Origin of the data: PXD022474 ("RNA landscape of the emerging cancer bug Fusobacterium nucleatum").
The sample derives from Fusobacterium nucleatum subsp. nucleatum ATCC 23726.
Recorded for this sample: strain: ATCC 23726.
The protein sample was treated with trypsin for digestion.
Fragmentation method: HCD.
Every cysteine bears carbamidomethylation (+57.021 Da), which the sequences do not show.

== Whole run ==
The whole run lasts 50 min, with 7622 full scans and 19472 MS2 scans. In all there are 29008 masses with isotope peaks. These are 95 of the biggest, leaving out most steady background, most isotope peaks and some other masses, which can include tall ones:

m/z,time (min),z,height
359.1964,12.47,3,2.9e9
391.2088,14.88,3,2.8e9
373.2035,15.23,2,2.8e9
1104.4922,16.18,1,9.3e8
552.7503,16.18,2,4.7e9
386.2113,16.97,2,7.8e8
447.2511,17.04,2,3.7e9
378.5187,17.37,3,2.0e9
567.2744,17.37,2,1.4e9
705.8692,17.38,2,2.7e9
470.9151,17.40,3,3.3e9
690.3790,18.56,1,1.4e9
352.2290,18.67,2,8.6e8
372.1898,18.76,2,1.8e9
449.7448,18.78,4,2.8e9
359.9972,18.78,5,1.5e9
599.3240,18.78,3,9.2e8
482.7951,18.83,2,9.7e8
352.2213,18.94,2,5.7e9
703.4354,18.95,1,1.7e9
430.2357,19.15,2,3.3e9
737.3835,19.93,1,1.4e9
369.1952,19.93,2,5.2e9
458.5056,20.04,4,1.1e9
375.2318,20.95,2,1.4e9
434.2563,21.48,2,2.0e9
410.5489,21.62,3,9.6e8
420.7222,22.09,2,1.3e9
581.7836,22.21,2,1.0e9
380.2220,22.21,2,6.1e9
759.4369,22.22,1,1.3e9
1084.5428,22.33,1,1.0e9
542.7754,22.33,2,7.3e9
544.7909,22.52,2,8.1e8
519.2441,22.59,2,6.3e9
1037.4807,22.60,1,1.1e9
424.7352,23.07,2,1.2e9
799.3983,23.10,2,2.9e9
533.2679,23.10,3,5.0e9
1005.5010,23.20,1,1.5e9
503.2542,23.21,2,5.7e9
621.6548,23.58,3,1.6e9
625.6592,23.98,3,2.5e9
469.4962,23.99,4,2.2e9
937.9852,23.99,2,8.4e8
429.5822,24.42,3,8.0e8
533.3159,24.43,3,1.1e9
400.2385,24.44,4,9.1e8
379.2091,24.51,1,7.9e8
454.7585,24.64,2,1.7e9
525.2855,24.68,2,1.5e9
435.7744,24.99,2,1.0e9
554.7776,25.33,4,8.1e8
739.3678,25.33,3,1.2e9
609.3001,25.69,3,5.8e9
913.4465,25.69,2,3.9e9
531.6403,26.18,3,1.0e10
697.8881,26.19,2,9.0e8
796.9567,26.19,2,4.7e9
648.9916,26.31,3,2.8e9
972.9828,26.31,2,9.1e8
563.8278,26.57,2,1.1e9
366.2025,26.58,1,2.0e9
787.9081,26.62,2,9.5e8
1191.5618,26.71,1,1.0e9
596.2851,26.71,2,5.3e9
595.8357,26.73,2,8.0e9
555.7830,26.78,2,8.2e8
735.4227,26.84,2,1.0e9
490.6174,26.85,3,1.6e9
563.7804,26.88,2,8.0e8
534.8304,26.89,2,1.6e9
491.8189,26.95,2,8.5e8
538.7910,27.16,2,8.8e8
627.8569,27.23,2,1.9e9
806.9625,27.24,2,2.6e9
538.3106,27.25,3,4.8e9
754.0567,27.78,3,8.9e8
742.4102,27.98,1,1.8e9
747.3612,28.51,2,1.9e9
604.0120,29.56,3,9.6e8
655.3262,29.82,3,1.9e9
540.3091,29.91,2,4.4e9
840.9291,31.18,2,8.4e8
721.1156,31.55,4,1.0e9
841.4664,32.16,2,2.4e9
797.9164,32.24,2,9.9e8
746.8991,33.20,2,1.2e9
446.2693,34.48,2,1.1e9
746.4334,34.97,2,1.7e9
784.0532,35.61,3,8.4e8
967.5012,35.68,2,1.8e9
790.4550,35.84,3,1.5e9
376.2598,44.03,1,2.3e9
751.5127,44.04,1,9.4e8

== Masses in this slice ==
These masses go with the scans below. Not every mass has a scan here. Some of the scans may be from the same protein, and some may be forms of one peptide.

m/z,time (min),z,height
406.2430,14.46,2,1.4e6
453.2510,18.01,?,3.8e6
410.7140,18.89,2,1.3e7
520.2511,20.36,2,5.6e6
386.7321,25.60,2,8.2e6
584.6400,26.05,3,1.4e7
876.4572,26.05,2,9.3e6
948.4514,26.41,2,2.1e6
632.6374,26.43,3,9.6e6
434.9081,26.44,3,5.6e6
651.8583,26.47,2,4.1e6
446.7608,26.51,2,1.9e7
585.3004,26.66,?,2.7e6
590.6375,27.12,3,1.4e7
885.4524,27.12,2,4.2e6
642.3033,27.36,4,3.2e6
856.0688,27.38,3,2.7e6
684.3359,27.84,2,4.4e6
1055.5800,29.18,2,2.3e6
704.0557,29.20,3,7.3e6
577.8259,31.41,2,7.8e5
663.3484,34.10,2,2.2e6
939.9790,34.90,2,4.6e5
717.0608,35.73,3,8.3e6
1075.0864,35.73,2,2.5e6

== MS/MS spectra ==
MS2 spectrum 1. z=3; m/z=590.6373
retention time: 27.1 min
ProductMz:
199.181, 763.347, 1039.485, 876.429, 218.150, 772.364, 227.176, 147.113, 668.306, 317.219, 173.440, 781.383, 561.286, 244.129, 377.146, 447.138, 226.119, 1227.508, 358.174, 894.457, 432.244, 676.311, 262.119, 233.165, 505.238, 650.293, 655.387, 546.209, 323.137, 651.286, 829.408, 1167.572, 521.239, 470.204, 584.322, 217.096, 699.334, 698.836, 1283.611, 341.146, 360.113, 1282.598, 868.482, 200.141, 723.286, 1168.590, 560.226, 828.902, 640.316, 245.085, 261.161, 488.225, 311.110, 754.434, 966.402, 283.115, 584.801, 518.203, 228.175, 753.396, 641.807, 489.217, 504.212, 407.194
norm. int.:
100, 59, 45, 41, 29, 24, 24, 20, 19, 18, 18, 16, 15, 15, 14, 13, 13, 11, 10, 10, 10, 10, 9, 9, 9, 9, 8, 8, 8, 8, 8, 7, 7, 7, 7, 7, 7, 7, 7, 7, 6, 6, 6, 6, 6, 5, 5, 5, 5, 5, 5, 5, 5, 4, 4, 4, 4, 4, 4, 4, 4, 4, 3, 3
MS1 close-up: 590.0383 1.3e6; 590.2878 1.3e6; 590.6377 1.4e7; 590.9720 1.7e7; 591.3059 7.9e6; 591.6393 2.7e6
Leading candidate: IIFNDKYISDEDVAK 99%
Annotation: 147.113 y1, 218.150 y2, 317.219 y3, 432.244 y4, 561.286 y5, 676.311 y6, 763.347 y7, 876.429 y8, 1039.485 y9, 1167.572 y10, 1282.598 y11, 641.807 y11^2, 698.836 y12^2, 772.364 y13^2, 828.902 y14^2, 227.176 b2, 894.457 b7, 200.141 y2-18, 199.181 a2, 233.165 internal IF-28, 244.129 internal DK, 261.161 internal IF, 262.119 internal FN, 377.146 internal FND, 407.194 internal DKY, 505.238 internal FNDK, 699.334 y12^2+i, 829.408 y14^2+i, 1283.611 y11+i

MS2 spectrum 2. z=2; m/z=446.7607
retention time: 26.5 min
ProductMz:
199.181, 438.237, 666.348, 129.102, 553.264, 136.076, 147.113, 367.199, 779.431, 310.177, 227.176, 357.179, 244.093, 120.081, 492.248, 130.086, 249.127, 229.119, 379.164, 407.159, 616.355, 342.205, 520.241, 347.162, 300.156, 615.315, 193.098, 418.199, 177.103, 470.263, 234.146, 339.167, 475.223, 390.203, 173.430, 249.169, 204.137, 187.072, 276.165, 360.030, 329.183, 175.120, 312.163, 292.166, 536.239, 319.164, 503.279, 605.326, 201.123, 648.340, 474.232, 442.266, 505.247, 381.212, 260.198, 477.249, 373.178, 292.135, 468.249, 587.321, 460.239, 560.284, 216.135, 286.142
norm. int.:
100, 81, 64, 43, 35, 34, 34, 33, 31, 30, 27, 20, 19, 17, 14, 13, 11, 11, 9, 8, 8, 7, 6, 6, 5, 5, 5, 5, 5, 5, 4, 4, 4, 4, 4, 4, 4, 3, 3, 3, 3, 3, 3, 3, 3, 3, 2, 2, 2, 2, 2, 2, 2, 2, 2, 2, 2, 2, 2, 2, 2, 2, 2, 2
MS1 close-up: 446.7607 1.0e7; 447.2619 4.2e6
Leading candidate: ILLDAGYK 99%
Annotation: 147.113 y1, 310.177 y2, 367.199 y3, 438.237 y4, 553.264 y5, 666.348 y6, 779.431 y7, 227.176 b2, 129.102 y1-18, 130.086 y1-17, 292.166 y2-18, 536.239 y5-17, 648.340 y6-18, 381.212 y7-18^2, 199.181 a2, 187.072 internal DA, 201.123 internal LD-28, 229.119 internal LD, 244.093 internal DAG, 300.156 internal LDA, 342.205 internal LLD, 357.179 internal LDAG, 407.159 internal DAGY, 136.076 immonium Y

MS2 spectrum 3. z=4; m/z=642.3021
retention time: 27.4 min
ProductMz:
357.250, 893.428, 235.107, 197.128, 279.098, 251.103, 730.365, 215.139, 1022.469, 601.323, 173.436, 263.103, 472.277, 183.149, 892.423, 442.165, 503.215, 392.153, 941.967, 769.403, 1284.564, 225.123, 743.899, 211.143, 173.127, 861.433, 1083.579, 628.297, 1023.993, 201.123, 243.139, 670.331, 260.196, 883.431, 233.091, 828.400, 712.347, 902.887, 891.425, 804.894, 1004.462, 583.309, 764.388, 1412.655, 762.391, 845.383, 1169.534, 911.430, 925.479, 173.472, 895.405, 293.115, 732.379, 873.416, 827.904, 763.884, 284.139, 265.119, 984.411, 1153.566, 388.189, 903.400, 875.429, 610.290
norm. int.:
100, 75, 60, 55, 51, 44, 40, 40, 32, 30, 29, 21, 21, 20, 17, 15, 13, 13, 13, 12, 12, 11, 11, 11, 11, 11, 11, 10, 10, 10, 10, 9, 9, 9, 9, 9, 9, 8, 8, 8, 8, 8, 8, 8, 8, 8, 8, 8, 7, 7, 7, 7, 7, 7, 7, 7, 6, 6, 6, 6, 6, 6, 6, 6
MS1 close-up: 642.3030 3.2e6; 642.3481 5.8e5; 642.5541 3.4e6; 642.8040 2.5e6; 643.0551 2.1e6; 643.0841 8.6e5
Leading candidate: ELYDYVENKKDFEYEEDPIK 99%
Annotation: 260.196 y2, 357.250 y3, 472.277 y4, 601.323 y5, 730.365 y6, 893.428 y7, 1022.469 y8, 1169.534 y9, 1284.564 y10, 1412.655 y11, 827.904 y13^2, 892.423 y14^2, 941.967 y15^2, 628.297 y15^3, 583.309 y5-18, 712.347 y6-18, 875.429 y7-18, 1004.462 y8-18, 883.431 y14-18^2, 225.123 b2-18, 388.189 b3-18, 503.215 b4-18, 215.139 a2, 183.149 internal PI-28, 211.143 internal PI, 235.107 internal DF-28, 251.103 internal YD-28, 263.103 internal DF, 265.119 internal EY-28, 279.098 internal YD, 293.115 internal EY, 442.165 internal YDY, 828.400 y13^2+i

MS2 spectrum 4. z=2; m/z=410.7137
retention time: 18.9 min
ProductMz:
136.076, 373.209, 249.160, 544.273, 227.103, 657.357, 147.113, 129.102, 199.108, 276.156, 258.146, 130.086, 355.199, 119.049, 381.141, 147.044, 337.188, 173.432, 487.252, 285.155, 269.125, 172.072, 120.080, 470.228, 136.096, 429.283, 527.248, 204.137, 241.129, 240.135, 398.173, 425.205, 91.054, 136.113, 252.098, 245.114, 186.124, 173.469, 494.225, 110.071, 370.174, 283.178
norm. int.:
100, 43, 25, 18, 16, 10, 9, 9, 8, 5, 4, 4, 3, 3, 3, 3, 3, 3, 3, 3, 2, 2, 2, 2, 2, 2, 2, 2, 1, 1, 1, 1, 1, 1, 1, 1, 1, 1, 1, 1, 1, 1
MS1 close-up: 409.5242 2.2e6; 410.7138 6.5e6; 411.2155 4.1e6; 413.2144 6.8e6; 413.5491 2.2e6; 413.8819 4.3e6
Leading candidate: YLGNPEK 99%
Annotation: 147.113 y1, 276.156 y2, 373.209 y3, 487.252 y4, 544.273 y5, 657.357 y6, 129.102 y1-18, 130.086 y1-17, 258.146 y2-18, 355.199 y3-18, 470.228 y4-17, 527.248 y5-17, 249.160 a2, 172.072 internal GN, 199.108 internal PE-28, 227.103 internal PE, 269.125 internal GNP, 285.155 internal LGN, 136.076 immonium Y

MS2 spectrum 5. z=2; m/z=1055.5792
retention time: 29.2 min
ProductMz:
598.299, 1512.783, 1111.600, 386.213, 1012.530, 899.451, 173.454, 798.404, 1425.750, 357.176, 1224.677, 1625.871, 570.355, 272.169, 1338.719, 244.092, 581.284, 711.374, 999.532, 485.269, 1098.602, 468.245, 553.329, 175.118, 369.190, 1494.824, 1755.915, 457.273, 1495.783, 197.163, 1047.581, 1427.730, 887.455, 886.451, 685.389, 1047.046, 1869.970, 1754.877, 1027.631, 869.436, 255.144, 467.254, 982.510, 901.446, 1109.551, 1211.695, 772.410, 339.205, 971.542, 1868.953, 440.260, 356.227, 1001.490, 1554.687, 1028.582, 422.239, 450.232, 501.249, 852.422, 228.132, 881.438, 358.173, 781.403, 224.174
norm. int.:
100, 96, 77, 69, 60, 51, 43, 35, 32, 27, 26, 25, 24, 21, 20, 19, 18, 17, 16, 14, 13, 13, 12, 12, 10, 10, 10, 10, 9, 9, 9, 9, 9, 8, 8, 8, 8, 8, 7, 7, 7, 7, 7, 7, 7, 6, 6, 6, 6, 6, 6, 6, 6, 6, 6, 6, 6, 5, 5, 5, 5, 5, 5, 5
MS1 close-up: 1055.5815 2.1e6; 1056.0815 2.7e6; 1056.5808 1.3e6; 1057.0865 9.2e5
Leading candidate: KLNEISSNIVLTSIPDNPR 99%
Annotation: 175.118 y1, 272.169 y2, 386.213 y3, 598.299 y5, 711.374 y6, 798.404 y7, 899.451 y8, 1012.530 y9, 1111.600 y10, 1224.677 y11, 1338.719 y12, 1425.750 y13, 1512.783 y14, 1625.871 y15, 1868.953 y17, 356.227 b3, 485.269 b4, 685.389 b6, 772.410 b7, 886.451 b8, 999.532 b9, 1098.602 b10, 1211.695 b11, 255.144 y2-17, 369.190 y3-17, 881.438 y8-18, 1495.783 y14-17, 224.174 b2-18, 339.205 b3-17, 467.254 b4-18, 468.245 b4-17, 869.436 b8-17, 982.510 b9-17, 1494.824 b14-18, 457.273 a4, 971.542 a9, 1047.046 prec-17^2, 228.132 internal LN, 244.092 internal NE, 357.176 internal LNE, 887.455 b8+i, 1869.970 y17+i

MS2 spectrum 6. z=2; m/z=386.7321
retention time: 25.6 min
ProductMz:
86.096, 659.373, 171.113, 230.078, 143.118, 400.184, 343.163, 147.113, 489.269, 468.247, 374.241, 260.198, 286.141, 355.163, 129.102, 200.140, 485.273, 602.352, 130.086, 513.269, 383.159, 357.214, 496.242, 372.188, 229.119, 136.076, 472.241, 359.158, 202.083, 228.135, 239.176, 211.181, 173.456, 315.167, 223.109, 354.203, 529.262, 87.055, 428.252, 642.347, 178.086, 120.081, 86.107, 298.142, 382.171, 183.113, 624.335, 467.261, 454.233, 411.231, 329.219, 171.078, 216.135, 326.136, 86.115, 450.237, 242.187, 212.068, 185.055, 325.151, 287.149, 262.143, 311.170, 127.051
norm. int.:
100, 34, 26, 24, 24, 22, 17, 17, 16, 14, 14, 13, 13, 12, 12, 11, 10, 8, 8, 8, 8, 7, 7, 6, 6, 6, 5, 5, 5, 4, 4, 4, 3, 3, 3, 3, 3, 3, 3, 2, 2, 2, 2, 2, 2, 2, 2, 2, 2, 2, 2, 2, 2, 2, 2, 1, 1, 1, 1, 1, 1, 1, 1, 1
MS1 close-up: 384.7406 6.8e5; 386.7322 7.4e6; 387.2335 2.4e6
Leading candidate: LGLDNIK 99%
Annotation: 147.113 y1, 260.198 y2, 374.241 y3, 489.269 y4, 602.352 y5, 659.373 y6, 171.113 b2, 513.269 b5, 129.102 y1-18, 130.086 y1-17, 242.187 y2-18, 357.214 y3-17, 472.241 y4-17, 642.347 y6-17, 496.242 b5-17, 143.118 a2, 485.273 a5, 200.140 internal NI-28, 202.083 internal DN-28, 228.135 internal NI, 229.119 internal LD, 230.078 internal DN, 286.141 internal GLD, 343.163 internal LDN, 400.184 internal GLDN, 86.096 immonium L/I, 87.055 immonium N

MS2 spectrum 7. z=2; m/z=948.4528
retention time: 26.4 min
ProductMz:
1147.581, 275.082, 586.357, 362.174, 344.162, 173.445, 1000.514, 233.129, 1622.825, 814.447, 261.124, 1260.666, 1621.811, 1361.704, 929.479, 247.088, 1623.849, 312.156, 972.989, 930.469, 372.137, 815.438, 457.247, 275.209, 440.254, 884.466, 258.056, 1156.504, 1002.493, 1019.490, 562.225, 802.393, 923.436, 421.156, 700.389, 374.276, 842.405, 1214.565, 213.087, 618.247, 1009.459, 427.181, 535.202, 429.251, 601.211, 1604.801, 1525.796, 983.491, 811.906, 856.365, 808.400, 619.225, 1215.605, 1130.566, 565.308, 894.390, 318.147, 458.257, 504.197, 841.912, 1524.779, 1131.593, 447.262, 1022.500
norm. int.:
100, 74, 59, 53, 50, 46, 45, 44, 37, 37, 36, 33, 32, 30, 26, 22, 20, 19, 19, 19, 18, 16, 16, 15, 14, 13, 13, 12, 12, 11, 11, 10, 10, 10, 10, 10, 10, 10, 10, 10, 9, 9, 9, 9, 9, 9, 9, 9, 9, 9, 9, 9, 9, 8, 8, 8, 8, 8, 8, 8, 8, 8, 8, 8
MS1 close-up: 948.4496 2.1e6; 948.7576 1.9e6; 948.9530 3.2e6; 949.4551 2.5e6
Leading candidate: NCPYTIFADNNPDVKK 99%
Annotation: 275.209 y2, 374.276 y3, 586.357 y5, 814.447 y7, 929.479 y8, 1000.514 y9, 1147.581 y10, 1260.666 y11, 1361.704 y12, 1524.779 y13, 1621.811 y14, 275.082 b2, 372.137 b3, 535.202 b4, 983.491 y9-17, 1130.566 y10-17, 1604.801 y14-17, 258.056 b2-17, 618.247 b5-18, 619.225 b5-17, 247.088 a2, 213.087 internal PD, 233.129 internal PY-28, 261.124 internal PY, 312.156 internal PDV, 344.162 internal PYT-18, 362.174 internal PYT, 421.156 internal CPY, 440.254 internal PDVK, 1622.825 y14+i

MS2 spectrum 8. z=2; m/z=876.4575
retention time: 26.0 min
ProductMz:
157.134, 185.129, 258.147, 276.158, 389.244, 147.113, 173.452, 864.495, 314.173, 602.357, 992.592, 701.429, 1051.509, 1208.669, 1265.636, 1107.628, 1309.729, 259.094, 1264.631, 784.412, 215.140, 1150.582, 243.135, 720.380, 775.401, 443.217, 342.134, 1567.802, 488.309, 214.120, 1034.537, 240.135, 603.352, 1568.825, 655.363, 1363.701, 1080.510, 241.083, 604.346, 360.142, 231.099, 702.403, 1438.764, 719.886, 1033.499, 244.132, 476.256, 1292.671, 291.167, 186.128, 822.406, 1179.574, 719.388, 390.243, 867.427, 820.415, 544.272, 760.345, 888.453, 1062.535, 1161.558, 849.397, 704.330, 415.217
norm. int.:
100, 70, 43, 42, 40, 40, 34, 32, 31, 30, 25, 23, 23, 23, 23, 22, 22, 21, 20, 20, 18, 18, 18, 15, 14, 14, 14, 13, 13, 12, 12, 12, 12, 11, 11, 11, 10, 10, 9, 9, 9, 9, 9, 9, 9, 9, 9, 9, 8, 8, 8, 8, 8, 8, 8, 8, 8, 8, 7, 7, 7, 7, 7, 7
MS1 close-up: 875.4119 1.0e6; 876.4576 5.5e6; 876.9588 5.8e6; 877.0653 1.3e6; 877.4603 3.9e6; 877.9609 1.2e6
Leading candidate: AIEETTDKYVNVLEK 99%
Annotation: 147.113 y1, 276.158 y2, 389.244 y3, 488.309 y4, 602.357 y5, 701.429 y6, 864.495 y7, 992.592 y8, 1107.628 y9, 1208.669 y10, 1309.729 y11, 655.363 y11^2, 1438.764 y12, 719.886 y12^2, 1567.802 y13, 784.412 y13^2, 185.129 b2, 314.173 b3, 443.217 b4, 544.272 b5, 760.345 b7, 888.453 b8, 1051.509 b9, 1150.582 b10, 1264.631 b11, 1363.701 b12, 258.147 y2-18, 775.401 y13-18^2, 1033.499 b9-18, 157.134 a2, 186.128 internal VN-28, 214.120 internal VN, 215.140 internal IE-28, 231.099 internal ET, 241.083 internal EE-18, 243.135 internal IE, 244.132 internal DK, 259.094 internal EE, 342.134 internal EET-18, 360.142 internal EET, 476.256 internal YVNV, 1265.636 b11+i

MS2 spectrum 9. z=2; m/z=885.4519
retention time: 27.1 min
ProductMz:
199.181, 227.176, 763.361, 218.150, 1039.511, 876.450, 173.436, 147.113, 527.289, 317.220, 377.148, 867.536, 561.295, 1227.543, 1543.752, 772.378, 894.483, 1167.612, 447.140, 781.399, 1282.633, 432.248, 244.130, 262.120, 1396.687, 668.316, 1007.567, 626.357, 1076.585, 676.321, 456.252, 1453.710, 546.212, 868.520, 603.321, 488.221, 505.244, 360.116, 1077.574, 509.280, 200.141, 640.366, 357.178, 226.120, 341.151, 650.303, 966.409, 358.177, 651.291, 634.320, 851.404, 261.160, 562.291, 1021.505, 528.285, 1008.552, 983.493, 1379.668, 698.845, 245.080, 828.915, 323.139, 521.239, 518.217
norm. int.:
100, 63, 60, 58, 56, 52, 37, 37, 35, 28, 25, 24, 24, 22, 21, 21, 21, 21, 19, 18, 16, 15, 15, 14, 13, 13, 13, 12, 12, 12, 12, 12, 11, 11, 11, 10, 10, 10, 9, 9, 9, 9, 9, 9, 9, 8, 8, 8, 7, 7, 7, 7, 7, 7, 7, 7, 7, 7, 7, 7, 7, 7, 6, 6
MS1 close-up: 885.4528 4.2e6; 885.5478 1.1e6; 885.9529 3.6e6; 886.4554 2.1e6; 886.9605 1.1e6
Same neutral mass as scan 1, in a different charge state and at about the same time. The peaks in common include scan 1's y3, y4, y5, y6, y7, y12^2, y13^2 and y14^2.
Leading candidate: IIFNDKYISDEDVAK 99%
Annotation: 147.113 y1, 218.150 y2, 317.220 y3, 432.248 y4, 561.295 y5, 676.321 y6, 763.361 y7, 1039.511 y9, 1167.612 y10, 1282.633 y11, 1396.687 y12, 698.845 y12^2, 1543.752 y13, 772.378 y13^2, 828.915 y14^2, 227.176 b2, 603.321 b5, 894.483 b7, 1007.567 b8, 1453.710 b12, 200.141 y2-18, 1021.505 y9-18, 1379.668 y12-17, 1076.585 b9-18, 1077.574 b9-17, 199.181 a2, 876.450 prec-18^2, 245.080 internal DE, 262.120 internal FN, 358.177 internal NDK, 377.148 internal FND, 447.140 internal SDED, 505.244 internal FNDK, 521.239 internal NDKY

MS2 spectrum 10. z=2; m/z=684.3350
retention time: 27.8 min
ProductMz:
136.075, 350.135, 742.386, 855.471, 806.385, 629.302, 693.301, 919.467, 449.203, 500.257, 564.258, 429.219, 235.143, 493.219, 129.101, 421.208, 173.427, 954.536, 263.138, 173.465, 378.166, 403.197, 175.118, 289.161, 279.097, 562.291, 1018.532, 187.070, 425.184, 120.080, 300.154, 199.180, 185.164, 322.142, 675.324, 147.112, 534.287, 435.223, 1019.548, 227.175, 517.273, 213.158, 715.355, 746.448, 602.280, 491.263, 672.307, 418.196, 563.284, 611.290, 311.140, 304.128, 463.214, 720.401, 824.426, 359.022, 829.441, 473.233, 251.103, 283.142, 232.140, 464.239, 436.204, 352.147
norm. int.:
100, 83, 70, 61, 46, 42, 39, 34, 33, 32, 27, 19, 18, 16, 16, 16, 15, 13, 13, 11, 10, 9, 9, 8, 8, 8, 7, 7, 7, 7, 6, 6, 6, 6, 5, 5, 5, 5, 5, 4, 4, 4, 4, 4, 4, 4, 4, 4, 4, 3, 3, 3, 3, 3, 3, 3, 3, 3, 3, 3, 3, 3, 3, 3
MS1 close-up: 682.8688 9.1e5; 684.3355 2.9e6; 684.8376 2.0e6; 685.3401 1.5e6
Leading candidate: ADYVILEAGM(+15.99)GGR 99%
Annotation: 175.118 y1, 232.140 y2, 289.161 y3, 436.204 y4, 493.219 y5, 564.258 y6, 693.301 y7, 806.385 y8, 919.467 y9, 1018.532 y10, 187.070 b2, 350.135 b3, 449.203 b4, 562.291 b5, 429.219 y5-64, 500.257 y6-64, 629.302 y7-64, 742.386 y8-64, 855.471 y9-64, 954.536 y10-64, 322.142 a3, 421.208 a4, 675.324 prec-18^2, 185.164 internal VI-28, 199.180 internal IL-28, 213.158 internal VI, 227.175 internal IL, 235.143 internal YV-28, 251.103 internal DY-28, 263.138 internal YV, 279.097 internal DY, 378.166 internal DYV, 136.075 immonium Y

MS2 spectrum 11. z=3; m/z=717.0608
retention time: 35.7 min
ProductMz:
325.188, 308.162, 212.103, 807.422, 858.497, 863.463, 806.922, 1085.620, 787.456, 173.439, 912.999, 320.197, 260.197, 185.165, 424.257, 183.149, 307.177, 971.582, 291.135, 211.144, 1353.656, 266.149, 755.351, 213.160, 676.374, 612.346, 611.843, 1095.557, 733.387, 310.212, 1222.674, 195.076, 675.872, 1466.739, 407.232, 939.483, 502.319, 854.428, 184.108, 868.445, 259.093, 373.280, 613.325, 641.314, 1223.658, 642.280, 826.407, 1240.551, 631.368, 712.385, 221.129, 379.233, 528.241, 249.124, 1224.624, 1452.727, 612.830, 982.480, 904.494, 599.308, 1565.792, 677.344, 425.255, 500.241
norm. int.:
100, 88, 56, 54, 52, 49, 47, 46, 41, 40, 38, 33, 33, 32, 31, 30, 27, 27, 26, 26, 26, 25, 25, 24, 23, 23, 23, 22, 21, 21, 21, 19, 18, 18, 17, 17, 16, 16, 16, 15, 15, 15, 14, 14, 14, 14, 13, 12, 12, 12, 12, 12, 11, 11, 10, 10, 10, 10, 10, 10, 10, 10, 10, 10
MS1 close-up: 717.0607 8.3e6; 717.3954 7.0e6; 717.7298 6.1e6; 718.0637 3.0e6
Leading candidate: NPLVIFDGAHNLAGVEELIK 99%
Annotation: 260.197 y2, 373.280 y3, 502.319 y4, 631.368 y5, 787.456 y7, 858.497 y8, 971.582 y9, 1085.620 y10, 1222.674 y11, 611.843 y11^2, 675.872 y13^2, 733.387 y14^2, 806.922 y15^2, 863.463 y16^2, 912.999 y17^2, 212.103 b2, 325.188 b3, 424.257 b4, 904.494 y17-17^2, 195.076 b2-17, 307.177 b3-18, 308.162 b3-17, 407.232 b4-17, 184.108 a2, 183.149 internal PL-28, 185.165 internal LV-28, 211.144 internal PL, 213.160 internal LV, 259.093 internal EE, 310.212 internal PLV, 612.346 y11^2+i, 676.374 y13^2+i, 807.422 y15^2+i

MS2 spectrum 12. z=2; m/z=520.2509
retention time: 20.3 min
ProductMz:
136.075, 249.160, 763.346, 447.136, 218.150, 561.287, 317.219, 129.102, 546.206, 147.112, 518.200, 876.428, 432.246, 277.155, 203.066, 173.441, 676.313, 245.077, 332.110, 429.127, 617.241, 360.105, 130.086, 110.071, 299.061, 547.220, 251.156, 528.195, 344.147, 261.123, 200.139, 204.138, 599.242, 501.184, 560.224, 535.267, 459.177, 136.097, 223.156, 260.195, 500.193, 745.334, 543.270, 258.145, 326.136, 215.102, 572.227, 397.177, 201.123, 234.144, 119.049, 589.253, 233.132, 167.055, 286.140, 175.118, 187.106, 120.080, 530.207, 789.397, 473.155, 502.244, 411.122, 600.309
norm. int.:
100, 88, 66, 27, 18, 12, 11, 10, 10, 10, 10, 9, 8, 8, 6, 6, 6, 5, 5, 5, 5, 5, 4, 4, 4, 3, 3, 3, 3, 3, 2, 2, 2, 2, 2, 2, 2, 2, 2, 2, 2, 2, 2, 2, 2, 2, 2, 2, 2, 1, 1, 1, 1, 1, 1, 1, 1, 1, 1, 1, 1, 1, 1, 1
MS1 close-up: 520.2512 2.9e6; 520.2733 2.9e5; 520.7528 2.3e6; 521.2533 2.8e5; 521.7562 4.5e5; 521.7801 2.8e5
Relative to scan 9, the neutral mass is about 730.40 Da lighter. Shared peaks include that scan's y1, y2, y3, y4, y5, y6 and y7.
Leading candidate: YISDEDVAK 99%
Annotation: 147.112 y1, 218.150 y2, 317.219 y3, 432.246 y4, 561.287 y5, 676.313 y6, 763.346 y7, 876.428 y8, 277.155 b2, 129.102 y1-18, 130.086 y1-17, 200.139 y2-18, 201.123 y2-17, 543.270 y5-18, 745.334 y7-18, 249.160 a2, 187.106 internal DV-28, 203.066 internal SD, 215.102 internal DV, 245.077 internal DE, 286.140 internal DVA, 326.136 internal EDV-18, 332.110 internal SDE, 344.147 internal EDV, 360.105 internal DED, 447.136 internal SDED, 136.075 immonium Y

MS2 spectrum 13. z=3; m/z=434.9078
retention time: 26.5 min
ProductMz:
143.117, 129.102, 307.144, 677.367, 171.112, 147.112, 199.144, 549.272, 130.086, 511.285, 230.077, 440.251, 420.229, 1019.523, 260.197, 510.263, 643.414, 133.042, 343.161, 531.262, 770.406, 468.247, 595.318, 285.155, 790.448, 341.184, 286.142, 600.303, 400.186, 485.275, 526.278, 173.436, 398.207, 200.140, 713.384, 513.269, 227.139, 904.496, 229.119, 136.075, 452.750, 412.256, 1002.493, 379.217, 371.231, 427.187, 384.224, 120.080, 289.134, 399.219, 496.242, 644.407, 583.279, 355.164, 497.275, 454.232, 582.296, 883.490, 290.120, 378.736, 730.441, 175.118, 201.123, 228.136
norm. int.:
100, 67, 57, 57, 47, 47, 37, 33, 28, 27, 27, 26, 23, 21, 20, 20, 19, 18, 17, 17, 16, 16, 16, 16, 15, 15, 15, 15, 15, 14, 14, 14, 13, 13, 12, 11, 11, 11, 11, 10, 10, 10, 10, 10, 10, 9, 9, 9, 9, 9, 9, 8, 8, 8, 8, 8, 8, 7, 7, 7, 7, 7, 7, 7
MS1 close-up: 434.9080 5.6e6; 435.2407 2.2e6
Compared with scan 6, the neutral mass is about 530.25 Da heavier. Recurring here: that scan's b2, b5 and y1. Moved by the same mass: that scan's y2 to 790.448 (y6 here), y3 to 904.496 (y7 here), y4 to 1019.523 (y8 here).
Leading candidate: LGLDNIKEICK 99%
Annotation: 147.112 y1, 307.144 y2, 420.229 y3, 549.272 y4, 677.367 y5, 790.448 y6, 904.496 y7, 452.750 y7^2, 1019.523 y8, 510.263 y8^2, 595.318 y10^2, 171.112 b2, 399.219 b4, 513.269 b5, 883.490 b8, 129.102 y1-18, 130.086 y1-17, 289.134 y2-18, 290.120 y2-17, 531.262 y4-18, 1002.493 y8-17, 496.242 b5-17, 143.117 a2, 371.231 a4, 485.275 a5, 200.140 internal NI-28, 201.123 internal LD-28, 228.136 internal NI, 229.119 internal LD, 230.077 internal DN, 286.142 internal GLD, 343.161 internal LDN, 400.186 internal GLDN, 133.042 immonium C(cam)

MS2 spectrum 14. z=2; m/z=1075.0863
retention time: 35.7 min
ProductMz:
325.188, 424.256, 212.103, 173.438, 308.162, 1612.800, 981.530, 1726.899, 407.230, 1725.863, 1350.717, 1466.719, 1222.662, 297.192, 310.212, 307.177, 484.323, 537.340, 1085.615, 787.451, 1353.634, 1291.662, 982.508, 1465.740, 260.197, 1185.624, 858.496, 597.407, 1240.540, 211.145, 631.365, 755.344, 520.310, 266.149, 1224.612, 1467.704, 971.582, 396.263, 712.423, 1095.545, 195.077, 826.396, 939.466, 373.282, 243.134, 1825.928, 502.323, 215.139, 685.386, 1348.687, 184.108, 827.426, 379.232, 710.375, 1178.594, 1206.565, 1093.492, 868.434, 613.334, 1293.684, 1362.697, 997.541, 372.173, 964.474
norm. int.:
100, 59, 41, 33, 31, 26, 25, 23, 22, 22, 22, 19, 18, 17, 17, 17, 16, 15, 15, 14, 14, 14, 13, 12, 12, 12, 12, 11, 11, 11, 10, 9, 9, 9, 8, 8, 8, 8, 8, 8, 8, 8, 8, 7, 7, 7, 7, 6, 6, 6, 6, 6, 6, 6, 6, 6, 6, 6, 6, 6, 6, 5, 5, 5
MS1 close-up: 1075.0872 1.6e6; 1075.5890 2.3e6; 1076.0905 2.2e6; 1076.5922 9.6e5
Same neutral mass as scan 11, at another charge and at about the same time. Shared peaks include scan 11's y3, y4, y5, y7, y8, y9, y10 and y11.
Leading candidate: NPLVIFDGAHNLAGVEELIK 99%
Annotation: 260.197 y2, 373.282 y3, 502.323 y4, 631.365 y5, 787.451 y7, 858.496 y8, 971.582 y9, 1085.615 y10, 1222.662 y11, 1350.717 y13, 1465.740 y14, 212.103 b2, 325.188 b3, 424.256 b4, 537.340 b5, 1178.594 b11, 1291.662 b12, 1362.697 b13, 710.375 b14^2, 712.423 y6-18, 195.077 b2-17, 307.177 b3-18, 308.162 b3-17, 407.230 b4-17, 520.310 b5-17, 184.108 a2, 297.192 a3, 396.263 a4, 211.145 internal PL, 215.139 internal EL-28, 243.134 internal EL, 310.212 internal PLV

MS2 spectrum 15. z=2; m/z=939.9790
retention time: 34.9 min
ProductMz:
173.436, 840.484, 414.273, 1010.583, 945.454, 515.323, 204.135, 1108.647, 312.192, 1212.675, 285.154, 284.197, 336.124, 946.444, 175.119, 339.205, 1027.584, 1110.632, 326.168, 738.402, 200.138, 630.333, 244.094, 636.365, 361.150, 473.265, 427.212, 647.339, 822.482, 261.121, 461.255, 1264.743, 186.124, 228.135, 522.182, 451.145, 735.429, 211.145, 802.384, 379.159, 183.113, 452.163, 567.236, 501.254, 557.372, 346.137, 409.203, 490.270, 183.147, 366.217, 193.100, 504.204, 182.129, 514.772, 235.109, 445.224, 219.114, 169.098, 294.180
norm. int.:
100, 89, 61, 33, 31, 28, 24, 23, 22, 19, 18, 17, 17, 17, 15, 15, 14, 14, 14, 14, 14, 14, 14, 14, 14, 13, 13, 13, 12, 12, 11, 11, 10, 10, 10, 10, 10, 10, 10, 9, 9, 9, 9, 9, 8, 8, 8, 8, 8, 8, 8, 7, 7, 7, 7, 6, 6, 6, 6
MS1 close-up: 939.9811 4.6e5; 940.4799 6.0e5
Leading candidate: ADGYDFTVGIPLDTPIGK 90%
Annotation: 204.135 y2, 414.273 y4, 515.323 y5, 840.484 y8, 1010.583 y10, 244.094 b3, 522.182 b5, 186.124 y2-18, 822.482 y8-18, 294.180 internal TPI-18, 312.192 internal TPI, 451.145 internal DGYD

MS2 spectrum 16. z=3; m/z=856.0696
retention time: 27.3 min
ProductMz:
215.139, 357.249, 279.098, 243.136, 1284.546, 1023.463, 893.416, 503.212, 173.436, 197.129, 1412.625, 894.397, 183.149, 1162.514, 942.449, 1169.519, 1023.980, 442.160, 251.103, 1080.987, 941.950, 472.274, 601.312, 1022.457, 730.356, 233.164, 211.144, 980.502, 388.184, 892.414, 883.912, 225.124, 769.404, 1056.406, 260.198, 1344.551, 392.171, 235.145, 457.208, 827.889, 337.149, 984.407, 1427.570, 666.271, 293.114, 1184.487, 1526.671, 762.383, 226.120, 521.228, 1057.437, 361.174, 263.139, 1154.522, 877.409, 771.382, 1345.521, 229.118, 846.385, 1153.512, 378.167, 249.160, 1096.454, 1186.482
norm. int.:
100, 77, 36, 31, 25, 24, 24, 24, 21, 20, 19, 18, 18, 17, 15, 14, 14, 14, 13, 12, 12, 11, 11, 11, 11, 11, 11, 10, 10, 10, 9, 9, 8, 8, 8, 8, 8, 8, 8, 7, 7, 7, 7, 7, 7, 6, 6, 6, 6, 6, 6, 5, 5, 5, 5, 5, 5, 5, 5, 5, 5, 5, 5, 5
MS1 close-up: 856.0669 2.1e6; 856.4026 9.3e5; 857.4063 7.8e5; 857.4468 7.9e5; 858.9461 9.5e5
Same neutral mass as scan 3, in a different charge state and at about the same time. Recurring here: scan 3's y7, y8, y9, y10, y11, y13^2, y14^2 and y15^2.
Leading candidate: ELYDYVENKKDFEYEEDPIK 99%
Annotation: 260.198 y2, 357.249 y3, 472.274 y4, 601.312 y5, 730.356 y6, 893.416 y7, 1022.457 y8, 1169.519 y9, 1284.546 y10, 1412.625 y11, 827.889 y13^2, 892.414 y14^2, 941.950 y15^2, 1023.463 y16^2, 1080.987 y17^2, 1162.514 y18^2, 243.136 b2, 521.228 b4, 1154.522 b9, 883.912 y14-17^2, 1153.512 y18-18^2, 225.124 b2-18, 388.184 b3-18, 503.212 b4-18, 666.271 b5-18, 894.397 b7-18, 1526.671 b12-18, 1096.454 b17-18^2, 215.139 a2, 263.139 internal YV, 942.449 y15^2+i

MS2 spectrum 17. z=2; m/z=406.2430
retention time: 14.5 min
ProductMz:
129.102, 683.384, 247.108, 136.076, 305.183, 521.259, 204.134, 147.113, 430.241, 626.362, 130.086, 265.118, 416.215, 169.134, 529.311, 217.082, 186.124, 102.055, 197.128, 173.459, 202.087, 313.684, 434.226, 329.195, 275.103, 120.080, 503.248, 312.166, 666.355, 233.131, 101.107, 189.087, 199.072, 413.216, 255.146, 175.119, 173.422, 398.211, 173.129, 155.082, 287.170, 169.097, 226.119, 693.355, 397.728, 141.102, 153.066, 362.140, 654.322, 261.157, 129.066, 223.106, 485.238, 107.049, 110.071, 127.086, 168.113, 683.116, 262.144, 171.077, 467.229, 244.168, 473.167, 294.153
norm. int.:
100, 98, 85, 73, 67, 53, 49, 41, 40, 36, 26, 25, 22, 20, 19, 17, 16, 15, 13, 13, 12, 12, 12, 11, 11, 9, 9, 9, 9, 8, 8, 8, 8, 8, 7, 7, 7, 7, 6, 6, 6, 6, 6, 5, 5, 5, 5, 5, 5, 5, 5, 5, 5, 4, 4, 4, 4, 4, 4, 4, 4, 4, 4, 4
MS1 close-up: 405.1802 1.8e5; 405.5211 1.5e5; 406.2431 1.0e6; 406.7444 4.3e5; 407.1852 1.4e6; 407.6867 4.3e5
Leading candidate: KGPVTGPR 99%
Annotation: 175.119 y1, 329.195 y3, 430.241 y4, 529.311 y5, 626.362 y6, 313.684 y6^2, 683.384 y7, 186.124 b2, 255.146 y2-17, 312.166 y3-17, 413.216 y4-17, 666.355 y7-17, 168.113 b2-18, 169.097 b2-17, 262.144 b6-17^2, 101.107 a1, 397.728 prec-17^2

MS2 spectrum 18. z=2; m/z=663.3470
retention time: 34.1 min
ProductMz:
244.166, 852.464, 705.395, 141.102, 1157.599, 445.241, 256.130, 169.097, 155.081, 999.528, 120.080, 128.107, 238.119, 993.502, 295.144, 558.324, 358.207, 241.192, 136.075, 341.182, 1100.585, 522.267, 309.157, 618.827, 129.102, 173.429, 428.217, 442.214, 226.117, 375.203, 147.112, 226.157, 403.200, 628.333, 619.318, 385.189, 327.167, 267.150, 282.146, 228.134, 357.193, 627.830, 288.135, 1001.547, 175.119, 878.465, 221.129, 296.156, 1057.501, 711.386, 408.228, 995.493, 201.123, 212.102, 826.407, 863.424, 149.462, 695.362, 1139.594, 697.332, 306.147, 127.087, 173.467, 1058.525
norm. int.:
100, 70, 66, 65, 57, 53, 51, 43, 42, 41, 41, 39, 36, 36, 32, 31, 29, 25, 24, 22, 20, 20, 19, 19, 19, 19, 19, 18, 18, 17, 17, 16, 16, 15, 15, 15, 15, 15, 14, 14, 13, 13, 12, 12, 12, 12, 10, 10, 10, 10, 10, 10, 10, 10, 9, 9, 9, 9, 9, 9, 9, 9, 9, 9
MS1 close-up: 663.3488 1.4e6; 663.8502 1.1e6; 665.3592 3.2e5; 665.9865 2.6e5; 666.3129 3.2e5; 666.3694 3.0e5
Leading candidate: APGTFFFLSNPK 99%
Annotation: 147.112 y1, 244.166 y2, 358.207 y3, 445.241 y4, 558.324 y5, 705.395 y6, 852.464 y7, 999.528 y8, 1100.585 y9, 1157.599 y10, 627.830 y11^2, 169.097 b2, 226.117 b3, 327.167 b4, 129.102 y1-18, 226.157 y2-18, 341.182 y3-17, 428.217 y4-17, 1139.594 y10-18, 618.827 y11-18^2, 619.318 y11-17^2, 309.157 b4-18, 141.102 a2, 127.087 internal PG-28, 155.081 internal PG, 201.123 internal LS, 212.102 internal NP, 238.119 internal PGT-18, 256.130 internal PGT, 267.150 internal FF-28, 288.135 internal GTF-18, 295.144 internal FF, 306.147 internal GTF, 403.200 internal PGTF, 408.228 internal FFL, 442.214 internal FFF, 697.332 internal PGTFFF, 120.080 immonium F, 628.333 y11^2+i

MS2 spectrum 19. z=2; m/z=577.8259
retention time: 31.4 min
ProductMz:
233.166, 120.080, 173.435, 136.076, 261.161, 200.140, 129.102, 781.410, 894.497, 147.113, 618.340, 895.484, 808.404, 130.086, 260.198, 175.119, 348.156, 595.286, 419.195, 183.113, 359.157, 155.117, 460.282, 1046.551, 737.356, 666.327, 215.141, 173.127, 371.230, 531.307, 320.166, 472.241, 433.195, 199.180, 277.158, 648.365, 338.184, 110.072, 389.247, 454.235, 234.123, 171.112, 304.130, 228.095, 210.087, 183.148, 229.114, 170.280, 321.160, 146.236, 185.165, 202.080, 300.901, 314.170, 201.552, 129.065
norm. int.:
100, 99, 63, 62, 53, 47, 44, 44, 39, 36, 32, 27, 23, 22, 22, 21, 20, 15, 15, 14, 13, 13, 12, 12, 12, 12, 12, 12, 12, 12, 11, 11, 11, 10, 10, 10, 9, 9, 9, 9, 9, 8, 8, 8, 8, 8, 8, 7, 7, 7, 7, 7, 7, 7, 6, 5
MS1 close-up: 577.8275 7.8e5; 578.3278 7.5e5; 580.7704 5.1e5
Leading candidate: FLIYSAAELK 99%
Annotation: 147.113 y1, 260.198 y2, 389.247 y3, 460.282 y4, 531.307 y5, 618.340 y6, 781.410 y7, 894.497 y8, 261.161 b2, 129.102 y1-18, 130.086 y1-17, 371.230 y3-18, 233.166 a2, 277.158 internal IY, 314.170 internal AEL, 359.157 internal SAAE, 120.080 immonium F, 136.076 immonium Y

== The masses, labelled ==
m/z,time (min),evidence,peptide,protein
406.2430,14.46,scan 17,KGPVTGPR,bcd
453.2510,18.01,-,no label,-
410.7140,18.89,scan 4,YLGNPEK,folC
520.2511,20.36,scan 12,YISDEDVAK,folC
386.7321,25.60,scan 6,LGLDNIK,folC
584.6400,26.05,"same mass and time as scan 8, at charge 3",AIEETTDKYVNVLEK,folC
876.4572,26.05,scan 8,AIEETTDKYVNVLEK,folC
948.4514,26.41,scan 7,NCPYTIFADNNPDVKK,folC
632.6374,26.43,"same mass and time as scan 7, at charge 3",NCPYTIFADNNPDVKK,folC
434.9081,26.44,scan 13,LGLDNIKEICK,folC
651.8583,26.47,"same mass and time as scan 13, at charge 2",LGLDNIKEICK,folC
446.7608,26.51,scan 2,ILLDAGYK,folC
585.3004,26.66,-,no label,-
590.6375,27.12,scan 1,IIFNDKYISDEDVAK,folC
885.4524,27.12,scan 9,IIFNDKYISDEDVAK,folC
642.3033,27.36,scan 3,ELYDYVENKKDFEYEEDPIK,folC
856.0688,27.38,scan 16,ELYDYVENKKDFEYEEDPIK,folC
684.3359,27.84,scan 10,ADYVILEAGM(+15.99)GGR,folC
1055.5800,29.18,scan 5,KLNEISSNIVLTSIPDNPR,folC
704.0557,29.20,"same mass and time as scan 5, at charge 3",KLNEISSNIVLTSIPDNPR,folC
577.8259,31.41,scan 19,FLIYSAAELK,bcd
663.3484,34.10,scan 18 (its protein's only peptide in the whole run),APGTFFFLSNPK,Amidohydrolase (D5RCN7) (rests on one peptide)
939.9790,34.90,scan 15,ADGYDFTVGIPLDTPIGK,bcd
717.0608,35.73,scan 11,NPLVIFDGAHNLAGVEELIK,folC
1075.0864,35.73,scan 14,NPLVIFDGAHNLAGVEELIK,folC

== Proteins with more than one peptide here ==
- Scans 1, 2, 3, 4, 5, 6, 7, 8, 9, 10, 11, 12, 13, 14 and 16: 12 peptides of Dihydrofolate synthase/folylpolyglutamate synthase (folC, D5RA58). These scans cover residues 24-41, 64-71, 87-101, 136-148, 190-220, 293-312, 341-359 and 365-384 of its 415 residues.
- Scans 15, 17 and 19: 3 peptides of Rubredoxin (bcd, D5RDA0). These scans cover residues 297-306, 394-401 and 424-441 of its 636 residues.